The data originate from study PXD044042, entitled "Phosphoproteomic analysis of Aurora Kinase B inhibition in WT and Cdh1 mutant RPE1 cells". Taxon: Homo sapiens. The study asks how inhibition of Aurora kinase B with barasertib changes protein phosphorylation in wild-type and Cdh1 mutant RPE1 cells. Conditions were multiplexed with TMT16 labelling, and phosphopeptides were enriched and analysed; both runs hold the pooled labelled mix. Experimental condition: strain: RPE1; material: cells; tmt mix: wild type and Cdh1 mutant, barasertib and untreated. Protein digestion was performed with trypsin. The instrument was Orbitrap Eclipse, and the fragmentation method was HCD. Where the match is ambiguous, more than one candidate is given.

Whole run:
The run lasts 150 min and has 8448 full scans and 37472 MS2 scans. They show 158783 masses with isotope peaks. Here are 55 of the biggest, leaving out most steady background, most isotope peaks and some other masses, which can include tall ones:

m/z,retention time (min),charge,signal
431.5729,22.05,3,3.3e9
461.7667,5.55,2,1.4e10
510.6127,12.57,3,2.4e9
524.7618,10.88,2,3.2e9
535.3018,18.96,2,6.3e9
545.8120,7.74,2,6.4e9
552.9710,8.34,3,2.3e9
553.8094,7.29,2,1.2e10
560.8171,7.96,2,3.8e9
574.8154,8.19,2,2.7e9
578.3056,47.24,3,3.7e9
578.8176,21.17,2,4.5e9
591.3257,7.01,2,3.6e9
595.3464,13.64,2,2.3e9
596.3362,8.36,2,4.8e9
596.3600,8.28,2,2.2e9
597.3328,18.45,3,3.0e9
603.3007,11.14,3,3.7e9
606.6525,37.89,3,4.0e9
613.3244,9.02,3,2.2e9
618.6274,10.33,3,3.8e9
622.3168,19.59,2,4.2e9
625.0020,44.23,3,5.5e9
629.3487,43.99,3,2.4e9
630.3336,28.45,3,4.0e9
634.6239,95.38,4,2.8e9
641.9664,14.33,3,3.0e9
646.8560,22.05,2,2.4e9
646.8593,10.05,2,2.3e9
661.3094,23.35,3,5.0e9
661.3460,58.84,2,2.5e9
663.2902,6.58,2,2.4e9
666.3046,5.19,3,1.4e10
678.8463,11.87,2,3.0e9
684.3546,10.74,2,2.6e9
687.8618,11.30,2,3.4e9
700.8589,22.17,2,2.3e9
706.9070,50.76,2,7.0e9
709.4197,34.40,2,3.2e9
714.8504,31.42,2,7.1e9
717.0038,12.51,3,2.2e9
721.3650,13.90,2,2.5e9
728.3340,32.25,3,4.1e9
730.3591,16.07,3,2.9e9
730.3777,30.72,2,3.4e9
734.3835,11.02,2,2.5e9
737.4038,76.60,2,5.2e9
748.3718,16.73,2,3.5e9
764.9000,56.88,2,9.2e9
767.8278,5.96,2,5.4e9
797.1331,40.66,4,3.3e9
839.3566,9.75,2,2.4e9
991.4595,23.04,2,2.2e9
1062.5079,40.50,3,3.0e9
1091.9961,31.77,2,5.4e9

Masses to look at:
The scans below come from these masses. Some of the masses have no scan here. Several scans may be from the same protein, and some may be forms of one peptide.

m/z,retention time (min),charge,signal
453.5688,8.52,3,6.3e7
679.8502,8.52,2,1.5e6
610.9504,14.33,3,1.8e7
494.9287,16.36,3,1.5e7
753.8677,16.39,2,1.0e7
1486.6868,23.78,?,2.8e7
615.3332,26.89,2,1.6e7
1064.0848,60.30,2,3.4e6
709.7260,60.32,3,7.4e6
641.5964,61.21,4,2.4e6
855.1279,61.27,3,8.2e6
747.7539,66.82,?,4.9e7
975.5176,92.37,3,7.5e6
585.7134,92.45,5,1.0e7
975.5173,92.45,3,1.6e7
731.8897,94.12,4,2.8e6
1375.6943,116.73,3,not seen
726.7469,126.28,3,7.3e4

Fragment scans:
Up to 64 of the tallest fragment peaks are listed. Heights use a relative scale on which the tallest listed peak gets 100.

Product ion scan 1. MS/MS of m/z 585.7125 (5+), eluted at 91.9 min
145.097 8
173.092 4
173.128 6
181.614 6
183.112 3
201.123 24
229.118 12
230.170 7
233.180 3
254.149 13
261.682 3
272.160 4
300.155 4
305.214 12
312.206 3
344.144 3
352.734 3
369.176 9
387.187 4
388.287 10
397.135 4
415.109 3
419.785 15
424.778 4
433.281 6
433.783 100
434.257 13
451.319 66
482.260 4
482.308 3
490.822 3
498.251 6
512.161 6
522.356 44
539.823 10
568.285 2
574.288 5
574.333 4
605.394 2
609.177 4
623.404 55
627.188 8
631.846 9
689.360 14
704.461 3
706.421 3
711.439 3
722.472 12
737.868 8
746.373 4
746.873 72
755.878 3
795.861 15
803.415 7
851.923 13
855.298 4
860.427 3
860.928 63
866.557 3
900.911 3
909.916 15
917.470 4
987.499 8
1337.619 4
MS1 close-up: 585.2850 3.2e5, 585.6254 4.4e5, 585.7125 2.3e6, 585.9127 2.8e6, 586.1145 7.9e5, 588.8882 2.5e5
Plausible peptides:
* [TMTpro]-EK[TMTpro]PDS[Phospho]DDDLDIASLVTAK[TMTpro] (0.99)
Protein: Leucine zipper protein 1 (LUZP1, Q86V48)
Fragment annotation:
ion	m/z
int TA-CO	145.097
int TA	173.092
int SL-CO	173.128
int SL-H2O	183.112
int SL	201.123
int DL	229.118
int IAS-H2O	254.149
y2 2+	261.682
int IAS	272.160
int DIA	300.155
tag ion	305.214
y3 2+	312.206
int DDL	344.144
y4-H2O 2+	352.734
int DIAS	387.187
b2-H2O 2+	424.778
b2 2+	433.783
b1	434.257
y1	451.319
b3 2+	482.308
y2	522.356
b4 2+	539.823
b5-H3PO4 2+	574.333
y3-H2O	605.394
y3	623.404
b6-H3PO4 2+	631.846
b7-H3PO4 2+	689.360
y4-H2O	704.461
y4	722.472
b8-H3PO4 2+	746.873
b8 2+	795.861
b9-H3PO4 2+	803.415
b10-H3PO4 2+	860.928
b2	866.557
b10-H2O 2+	900.911
b10 2+	909.916
b11-H3PO4 2+	917.470

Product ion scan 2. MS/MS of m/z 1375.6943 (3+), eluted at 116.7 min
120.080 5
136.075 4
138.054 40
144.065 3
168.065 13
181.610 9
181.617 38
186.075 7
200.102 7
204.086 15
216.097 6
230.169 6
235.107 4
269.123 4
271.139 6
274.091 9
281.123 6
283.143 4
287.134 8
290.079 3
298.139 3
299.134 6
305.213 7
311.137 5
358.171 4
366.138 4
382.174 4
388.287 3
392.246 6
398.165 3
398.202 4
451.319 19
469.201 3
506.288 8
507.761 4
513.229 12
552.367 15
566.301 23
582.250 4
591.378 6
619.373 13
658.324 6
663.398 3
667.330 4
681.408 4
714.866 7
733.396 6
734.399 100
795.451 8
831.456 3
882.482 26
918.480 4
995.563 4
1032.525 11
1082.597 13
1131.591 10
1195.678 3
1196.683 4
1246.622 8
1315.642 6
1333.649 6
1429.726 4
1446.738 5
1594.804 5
Plausible peptides:
* [TMTpro]-SNLDPSNVDSLFYAAQASQALSGC[Carbamidomethyl]EISISNETK[TMTpro] (0.99)
Protein: Dolichyl-diphosphooligosaccharide--protein glycosyltransferase subunit 2 (RPN2, P04844)
Fragment annotation:
ion	m/z
imm(F)	120.080
imm(Y)	136.075
int AQ	200.102
int SQ	216.097
int YA	235.107
int QAS-H2O	269.123
int AAQ	271.139
int PSN-H2O	281.123
int FY-CO	283.143
int QAS	287.134
int C[Carbamidomethyl]E	290.079
int PSN	299.134
tag ion	305.213
int FY	311.137
int AQAS	358.171
int FYA	382.174
b1	392.246
int PSNV	398.202
y1	451.319
b2	506.288
int PSNVD	513.229
y2	552.367
a3	591.378
b3	619.373
y3-H2O	663.398
y3	681.408
b4	734.399
y4	795.451
b5	831.456
y5	882.482
b6	918.480
y6	995.563
b7	1032.525
y7	1082.597
b8	1131.591
y8	1195.678
y8 13C	1196.683
b9	1246.622
b10-H2O	1315.642
b10	1333.649
b11	1446.738

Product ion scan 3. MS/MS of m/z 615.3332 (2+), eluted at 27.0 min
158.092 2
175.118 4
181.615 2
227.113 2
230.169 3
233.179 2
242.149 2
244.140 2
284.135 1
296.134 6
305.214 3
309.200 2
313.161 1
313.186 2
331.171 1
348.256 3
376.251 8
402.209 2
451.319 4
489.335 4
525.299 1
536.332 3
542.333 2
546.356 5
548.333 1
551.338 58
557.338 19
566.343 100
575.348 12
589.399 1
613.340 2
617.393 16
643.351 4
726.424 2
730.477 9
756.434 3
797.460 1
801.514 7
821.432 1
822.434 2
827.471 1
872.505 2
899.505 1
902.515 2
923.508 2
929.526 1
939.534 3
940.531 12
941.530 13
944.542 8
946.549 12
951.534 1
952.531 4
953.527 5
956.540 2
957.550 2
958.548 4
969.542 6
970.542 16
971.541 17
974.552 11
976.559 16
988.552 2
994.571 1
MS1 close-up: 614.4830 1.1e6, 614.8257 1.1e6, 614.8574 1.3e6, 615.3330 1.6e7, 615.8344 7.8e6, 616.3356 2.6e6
Plausible peptides:
* [TMTpro]-AIGALASS[Phospho]R (0.85)
* [TMTpro]-AIGALAS[Phospho]SR (0.15)
Localization is not certain.
Protein: Leucine zipper protein 1 (LUZP1, Q86V48)
Fragment annotation (best match):
ion	m/z
y1-NH3	158.092
y1	175.118
int IGA	242.149
y2-H3PO4	244.140
tag ion	305.214
int GALA	313.186
y3-H3PO4	331.171
a1	348.256
b1	376.251
y4-H3PO4	402.209
b2	489.335
b3	546.356
parent-H3PO4 2+	566.343
a4	589.399
b4	617.393
y7-H3PO4	643.351
b5	730.477
y8-H3PO4	756.434
b6	801.514

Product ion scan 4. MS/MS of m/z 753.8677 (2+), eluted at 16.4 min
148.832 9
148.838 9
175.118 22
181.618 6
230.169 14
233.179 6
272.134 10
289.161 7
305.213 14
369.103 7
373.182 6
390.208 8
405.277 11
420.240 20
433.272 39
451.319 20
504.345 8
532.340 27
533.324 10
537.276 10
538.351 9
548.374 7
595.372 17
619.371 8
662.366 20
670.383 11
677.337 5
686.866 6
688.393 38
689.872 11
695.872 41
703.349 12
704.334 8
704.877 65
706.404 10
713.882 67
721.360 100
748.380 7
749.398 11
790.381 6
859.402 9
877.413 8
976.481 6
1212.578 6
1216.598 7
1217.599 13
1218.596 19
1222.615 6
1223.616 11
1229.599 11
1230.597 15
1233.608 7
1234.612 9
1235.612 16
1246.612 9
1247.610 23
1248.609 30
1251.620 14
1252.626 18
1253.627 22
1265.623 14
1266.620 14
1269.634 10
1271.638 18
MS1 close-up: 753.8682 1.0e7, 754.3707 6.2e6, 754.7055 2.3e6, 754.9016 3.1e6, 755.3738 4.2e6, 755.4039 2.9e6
Plausible peptides:
* [TMTpro]-QVSS[Phospho]PSFTNR (0.98)
Protein: Leucine zipper protein 1 (LUZP1, Q86V48)
Fragment annotation:
ion	m/z
y1	175.118
y2-NH3	272.134
y2	289.161
tag ion	305.213
y3-NH3	373.182
y3	390.208
a1	405.277
b1	433.272
a2	504.345
b2	532.340
y4	537.276
b3	619.371
b4-H3PO4	688.393
y6-H2O	703.349
y6-NH3	704.334
parent-H3PO4 2+	704.877
y6	721.360
y7-H3PO4	790.381
y8-H3PO4	877.413
y9-H3PO4	976.481

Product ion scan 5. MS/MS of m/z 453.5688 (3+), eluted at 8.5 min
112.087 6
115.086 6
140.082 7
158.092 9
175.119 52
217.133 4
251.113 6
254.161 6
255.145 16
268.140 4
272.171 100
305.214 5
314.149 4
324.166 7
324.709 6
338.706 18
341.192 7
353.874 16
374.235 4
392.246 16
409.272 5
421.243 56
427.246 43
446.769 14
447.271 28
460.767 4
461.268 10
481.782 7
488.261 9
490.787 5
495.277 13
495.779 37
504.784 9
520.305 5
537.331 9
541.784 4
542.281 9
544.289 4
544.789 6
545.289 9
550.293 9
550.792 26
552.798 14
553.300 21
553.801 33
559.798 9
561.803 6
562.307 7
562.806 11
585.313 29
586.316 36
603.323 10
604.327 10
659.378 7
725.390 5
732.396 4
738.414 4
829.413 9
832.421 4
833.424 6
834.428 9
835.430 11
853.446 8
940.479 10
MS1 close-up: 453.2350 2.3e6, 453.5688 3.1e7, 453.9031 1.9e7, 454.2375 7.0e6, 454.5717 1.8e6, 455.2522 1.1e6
Plausible peptides:
* [TMTpro]-SQRPFS[Phospho]PR (0.99)
Protein: Leucine zipper protein 1 (LUZP1, Q86V48)
Fragment annotation:
ion	m/z
imm(R-NH3)	112.087
y1-NH3	158.092
y1	175.119
y2-H2O	254.161
y2-NH3	255.145
y2	272.171
tag ion	305.214
b3 2+	338.706
y3-H3PO4	341.192
b1	392.246
b5 2+	460.767
y4-H3PO4	488.261
b6-H3PO4 2+	495.277
b2	520.305
y5-H3PO4	585.313
b3-NH3	659.378

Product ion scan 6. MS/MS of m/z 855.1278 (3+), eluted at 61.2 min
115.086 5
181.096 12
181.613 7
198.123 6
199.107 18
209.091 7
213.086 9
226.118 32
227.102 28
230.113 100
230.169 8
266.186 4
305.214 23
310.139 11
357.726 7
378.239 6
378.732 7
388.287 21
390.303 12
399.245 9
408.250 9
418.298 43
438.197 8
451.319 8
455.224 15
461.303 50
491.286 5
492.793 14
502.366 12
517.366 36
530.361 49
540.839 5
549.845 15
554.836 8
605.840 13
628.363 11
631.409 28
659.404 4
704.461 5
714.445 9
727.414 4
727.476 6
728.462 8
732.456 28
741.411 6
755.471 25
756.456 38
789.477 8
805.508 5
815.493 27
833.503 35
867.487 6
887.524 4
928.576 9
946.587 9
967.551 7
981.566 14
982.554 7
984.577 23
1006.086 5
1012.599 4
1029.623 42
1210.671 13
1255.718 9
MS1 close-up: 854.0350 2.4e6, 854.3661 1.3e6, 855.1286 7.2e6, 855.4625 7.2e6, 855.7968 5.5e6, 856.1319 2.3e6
Plausible peptides:
* [TMTpro]-LVNTTIT[Phospho]PEPEPK[TMTpro]PQPN (0.99)
Protein: Leucine zipper protein 1 (LUZP1, Q86V48)
Fragment annotation:
ion	m/z
int PQ-CO	198.123
int PE-CO	199.107
int PE-H2O	209.091
y2-NH3	213.086
int PQ	226.118
int PE	227.102
y2	230.113
tag ion	305.214
a1	390.303
b1	418.298
y4-NH3	438.197
y4	455.224
y6 2+	492.793
int PK[TMTpro]-CO	502.366
b2	517.366
int PK[TMTpro]	530.361
y8 2+	605.840
b3	631.409
int EPK[TMTpro]	659.404
a4	704.461
b4-H2O	714.445
b4	732.456
int PK[TMTpro]PQ	755.471
int PEPK[TMTpro]	756.456
a5	805.508
b5-H2O	815.493
b5	833.503
y5	887.524
b6-H2O	928.576
b6	946.587
y6-NH3	967.551
int PEPK[TMTpro]PQ	981.566
int PEPEPK[TMTpro]	982.554
y6	984.577
b13-H3PO4 2+	1006.086
b7-H3PO4	1029.623
y8	1210.671
b9-H3PO4	1255.718

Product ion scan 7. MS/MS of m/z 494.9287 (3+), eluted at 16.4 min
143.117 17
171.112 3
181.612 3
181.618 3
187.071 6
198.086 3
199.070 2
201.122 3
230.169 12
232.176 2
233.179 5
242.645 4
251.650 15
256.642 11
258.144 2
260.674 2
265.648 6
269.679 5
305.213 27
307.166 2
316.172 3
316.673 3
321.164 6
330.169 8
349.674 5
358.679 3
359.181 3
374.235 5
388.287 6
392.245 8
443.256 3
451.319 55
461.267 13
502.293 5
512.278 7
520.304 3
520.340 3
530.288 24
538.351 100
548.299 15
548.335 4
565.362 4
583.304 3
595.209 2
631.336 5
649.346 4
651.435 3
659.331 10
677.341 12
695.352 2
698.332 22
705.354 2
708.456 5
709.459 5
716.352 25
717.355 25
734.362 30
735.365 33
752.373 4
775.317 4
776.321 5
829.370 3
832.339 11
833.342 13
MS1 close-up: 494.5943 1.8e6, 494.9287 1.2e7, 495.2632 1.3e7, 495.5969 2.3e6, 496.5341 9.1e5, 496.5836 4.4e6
Plausible peptides:
* [TMTpro]-SS[Phospho]SEGLSK[TMTpro] (0.70)
* [TMTpro]-SSS[Phospho]EGLSK[TMTpro] (0.25)
Localization is not certain.
Protein: Leucine zipper protein 1 (LUZP1, Q86V48)
Fragment annotation (best match):
ion	m/z
int GL-CO	143.117
int GL	171.112
int EG	187.071
int LS	201.122
int GLS	258.144
y2-H2O 2+	260.674
y2 2+	269.679
tag ion	305.213
b1	392.245
y1	451.319
b2-H3PO4	461.267
y2-H2O	520.340
y2	538.351
b3-H3PO4	548.299
y3	651.435
b4-H3PO4	677.341
y4	708.456
b5-H3PO4	734.362
b4	775.317
b5	832.339

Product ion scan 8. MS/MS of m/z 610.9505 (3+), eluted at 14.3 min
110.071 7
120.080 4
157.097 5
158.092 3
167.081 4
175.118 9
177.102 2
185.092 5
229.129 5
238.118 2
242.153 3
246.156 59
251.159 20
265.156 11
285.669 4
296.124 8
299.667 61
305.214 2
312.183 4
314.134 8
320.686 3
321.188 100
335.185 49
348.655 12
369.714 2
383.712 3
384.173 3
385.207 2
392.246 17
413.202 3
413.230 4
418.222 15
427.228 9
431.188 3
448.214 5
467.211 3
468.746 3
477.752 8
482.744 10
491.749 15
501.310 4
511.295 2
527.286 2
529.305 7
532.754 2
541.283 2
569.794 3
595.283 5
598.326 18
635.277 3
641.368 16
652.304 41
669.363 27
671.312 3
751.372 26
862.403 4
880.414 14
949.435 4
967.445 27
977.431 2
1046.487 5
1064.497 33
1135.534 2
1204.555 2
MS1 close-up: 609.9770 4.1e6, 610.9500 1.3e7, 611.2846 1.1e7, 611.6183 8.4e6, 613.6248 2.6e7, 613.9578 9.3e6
Plausible peptides:
* [TMTpro]-SHS[Phospho]APSEVGFSDAR (0.99)
Protein: Leucine zipper protein 1 (LUZP1, Q86V48)
Fragment annotation:
ion	m/z
imm(H)	110.071
imm(F)	120.080
int VG	157.097
y1-NH3	158.092
int PS-H2O	167.081
y1	175.118
int PS	185.092
y2-NH3	229.129
y2	246.156
b2 2+	265.156
int PSE-H2O	296.124
b3-H3PO4 2+	299.667
tag ion	305.214
int PSE	314.134
b4-H3PO4 2+	335.185
b3 2+	348.655
b5-H3PO4 2+	383.712
b4 2+	384.173
b1	392.246
int PSEV	413.202
b6-H3PO4 2+	427.228
y4-NH3	431.188
y4	448.214
b6-H2O 2+	467.211
b7-H3PO4 2+	491.749
a2	501.310
b2-H2O	511.295
b2	529.305
y10 2+	532.754
b8-H3PO4 2+	541.283
b9-H3PO4 2+	569.794
y5	595.283
b3-H3PO4	598.326
y6-NH3	635.277
y6	652.304
b4-H3PO4	669.363
y13-H3PO4 2+	671.312
y7	751.372
y8-H2O	862.403
y8	880.414
y9-H2O	949.435
y9	967.445
y10-H2O	1046.487
y10	1064.497
y11	1135.534
y12-H3PO4	1204.555

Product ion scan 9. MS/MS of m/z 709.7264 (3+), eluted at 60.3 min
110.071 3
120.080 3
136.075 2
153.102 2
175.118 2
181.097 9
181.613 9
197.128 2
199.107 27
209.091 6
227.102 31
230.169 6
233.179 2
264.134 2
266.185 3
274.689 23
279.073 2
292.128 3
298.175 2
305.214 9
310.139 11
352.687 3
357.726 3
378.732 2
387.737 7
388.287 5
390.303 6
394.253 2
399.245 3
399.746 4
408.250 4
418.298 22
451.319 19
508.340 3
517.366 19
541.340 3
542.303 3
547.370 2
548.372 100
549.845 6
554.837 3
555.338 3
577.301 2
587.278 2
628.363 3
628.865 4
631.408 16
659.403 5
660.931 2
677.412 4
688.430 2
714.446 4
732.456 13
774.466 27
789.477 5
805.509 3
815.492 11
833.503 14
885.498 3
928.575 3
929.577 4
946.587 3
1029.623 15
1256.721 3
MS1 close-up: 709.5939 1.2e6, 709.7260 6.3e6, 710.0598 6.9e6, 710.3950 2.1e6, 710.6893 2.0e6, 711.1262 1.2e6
Against scan 6, this peptide measures about 436.20 Da lighter. Shared peaks include that scan's b1, b2, b3, b4, b5 and b6. Shifted by that mass, divided by the ion's charge: scan 6's y5 to 451.319 (y1 here), y6 to 548.372 (y2 here), y6 2+ to 274.689 (y2 2+ here), y8 to 774.466 (y4 here), y8 2+ to 387.737 (y4 2+ here).
Plausible peptides:
* [TMTpro]-LVNTTIT[Phospho]PEPEPK[TMTpro] (0.99)
Protein: Leucine zipper protein 1 (LUZP1, Q86V48)
Fragment annotation:
ion	m/z
int PE-CO	199.107
int PE-H2O	209.091
int PE	227.102
y2 2+	274.689
int T[Phospho]P	279.073
tag ion	305.214
y4-H2O 2+	378.732
y4 2+	387.737
a1	390.303
b1	418.298
y1	451.319
b2	517.366
y7-H3PO4 2+	542.303
y2	548.372
b3	631.408
y3-H2O	659.403
y3	677.412
b4-H2O	714.446
b4	732.456
y4	774.466
a5	805.509
b5-H2O	815.492
b5	833.503
y5-H2O	885.498
b6-H2O	928.575
b6	946.587
b7-H3PO4	1029.623

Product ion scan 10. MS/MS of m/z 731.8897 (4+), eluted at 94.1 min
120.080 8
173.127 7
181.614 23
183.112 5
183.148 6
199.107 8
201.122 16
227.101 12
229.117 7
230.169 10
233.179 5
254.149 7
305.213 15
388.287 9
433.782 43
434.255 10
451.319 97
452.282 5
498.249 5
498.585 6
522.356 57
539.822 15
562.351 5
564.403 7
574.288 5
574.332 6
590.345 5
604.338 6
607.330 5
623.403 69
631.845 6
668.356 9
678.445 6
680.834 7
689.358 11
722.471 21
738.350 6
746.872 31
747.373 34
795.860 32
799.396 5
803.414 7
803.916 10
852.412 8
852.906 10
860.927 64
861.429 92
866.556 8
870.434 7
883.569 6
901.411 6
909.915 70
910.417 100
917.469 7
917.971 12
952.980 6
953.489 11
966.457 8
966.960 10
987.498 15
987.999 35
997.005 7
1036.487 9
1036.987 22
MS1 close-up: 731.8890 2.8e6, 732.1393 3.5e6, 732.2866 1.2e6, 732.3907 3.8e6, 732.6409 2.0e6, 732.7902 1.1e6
The same neutral mass as scan 1, at another charge, but 2 min later. The peaks in common include scan 1's b2 2+, b4 2+, b8 2+, b10 2+, y1, y2, y3 and y4.
Plausible peptides:
* [TMTpro]-EK[TMTpro]PDS[Phospho]DDDLDIASLVTAK[TMTpro] (0.99)
Protein: Leucine zipper protein 1 (LUZP1, Q86V48)
Fragment annotation:
ion	m/z
int SL-CO	173.127
int SL-H2O	183.112
int SL	201.122
int DL	229.117
tag ion	305.213
b2 2+	433.782
b1	434.255
y1	451.319
y2	522.356
b4 2+	539.822
b5-H3PO4 2+	574.332
y3	623.403
b6-H3PO4 2+	631.845
b6 2+	680.834
b7-H3PO4 2+	689.358
y4	722.471
b7 2+	738.350
b8-H3PO4 2+	746.872
b8-H3PO4 2+ 13C	747.373
b8 2+	795.860
b9-H3PO4 2+	803.414
b9-H3PO4 2+ 13C	803.916
b10-H3PO4 2+	860.927
b10-H3PO4 2+ 13C	861.429
b2	866.556
b10 2+	909.915
b10 2+ 13C	910.417
b11-H3PO4 2+	917.469
b11-H3PO4 2+ 13C	917.971
b12-H3PO4 2+	952.980
b12-H3PO4 2+ 13C	953.489
b11 2+	966.457
b11 2+ 13C	966.960
b13-H2O 2+	1036.487
b13-NH3 2+	1036.987

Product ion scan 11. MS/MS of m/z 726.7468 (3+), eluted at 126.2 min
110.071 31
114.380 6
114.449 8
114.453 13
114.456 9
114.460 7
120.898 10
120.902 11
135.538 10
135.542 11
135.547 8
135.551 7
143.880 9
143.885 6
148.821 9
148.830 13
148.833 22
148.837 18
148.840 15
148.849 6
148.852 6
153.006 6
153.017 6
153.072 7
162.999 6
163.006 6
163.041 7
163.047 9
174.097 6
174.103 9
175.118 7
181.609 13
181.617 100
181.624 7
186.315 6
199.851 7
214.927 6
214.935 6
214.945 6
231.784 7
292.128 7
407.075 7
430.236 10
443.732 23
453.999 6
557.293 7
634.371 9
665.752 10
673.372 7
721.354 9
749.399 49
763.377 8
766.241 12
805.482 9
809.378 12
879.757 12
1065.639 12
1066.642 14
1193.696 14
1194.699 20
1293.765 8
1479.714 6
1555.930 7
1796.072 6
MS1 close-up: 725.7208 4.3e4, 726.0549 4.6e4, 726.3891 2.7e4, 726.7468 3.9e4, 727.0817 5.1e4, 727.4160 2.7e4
Plausible peptides:
* [TMTpro]-LTDDHVQFLIYQILR (0.99)
Protein: Mitogen-activated protein kinase 14 (MAPK14, Q16539)
Fragment annotation:
ion	m/z
imm(H)	110.071
y1	175.118
b5 2+	443.732
b7 2+	557.293
b3	634.371
b4	749.399
y6	805.482
y8	1065.639
y8 13C	1066.642
y9	1193.696
y9 13C	1194.699

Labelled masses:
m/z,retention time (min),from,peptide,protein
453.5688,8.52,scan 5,[TMTpro]-SQRPFS[Phospho]PR,LUZP1
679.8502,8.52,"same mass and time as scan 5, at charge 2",[TMTpro]-SQRPFS[Phospho]PR,LUZP1
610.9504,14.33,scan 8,[TMTpro]-SHS[Phospho]APSEVGFSDAR,LUZP1
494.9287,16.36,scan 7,[TMTpro]-SS[Phospho]SEGLSK[TMTpro] (site uncertain),LUZP1
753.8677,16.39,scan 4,[TMTpro]-QVSS[Phospho]PSFTNR,LUZP1
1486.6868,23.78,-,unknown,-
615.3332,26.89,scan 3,[TMTpro]-AIGALASS[Phospho]R (site uncertain),LUZP1
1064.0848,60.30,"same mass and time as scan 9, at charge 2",[TMTpro]-LVNTTIT[Phospho]PEPEPK[TMTpro],LUZP1
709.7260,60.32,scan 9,[TMTpro]-LVNTTIT[Phospho]PEPEPK[TMTpro],LUZP1
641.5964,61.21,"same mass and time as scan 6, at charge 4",[TMTpro]-LVNTTIT[Phospho]PEPEPK[TMTpro]PQPN,LUZP1
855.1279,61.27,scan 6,[TMTpro]-LVNTTIT[Phospho]PEPEPK[TMTpro]PQPN,LUZP1
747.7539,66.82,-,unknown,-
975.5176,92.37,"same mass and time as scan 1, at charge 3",[TMTpro]-EK[TMTpro]PDS[Phospho]DDDLDIASLVTAK[TMTpro],LUZP1
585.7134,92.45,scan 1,[TMTpro]-EK[TMTpro]PDS[Phospho]DDDLDIASLVTAK[TMTpro],LUZP1
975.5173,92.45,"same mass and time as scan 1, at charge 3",[TMTpro]-EK[TMTpro]PDS[Phospho]DDDLDIASLVTAK[TMTpro],LUZP1
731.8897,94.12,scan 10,[TMTpro]-EK[TMTpro]PDS[Phospho]DDDLDIASLVTAK[TMTpro],LUZP1
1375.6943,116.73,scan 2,[TMTpro]-SNLDPSNVDSLFYAAQASQALSGC[Carbamidomethyl]EISISNETK[TMTpro],RPN2
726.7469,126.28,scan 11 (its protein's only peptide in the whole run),[TMTpro]-LTDDHVQFLIYQILR,MAPK14 (rests on one peptide)

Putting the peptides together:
- Scans 1, 3, 4, 5, 6, 7, 8, 9 and 10: 8 peptides of Leucine zipper protein 1 (LUZP1, Q86V48). These scans cover residues 420-429, 563-571, 573-580, 655-689, 740-747 and 903-916 of its 1076 residues.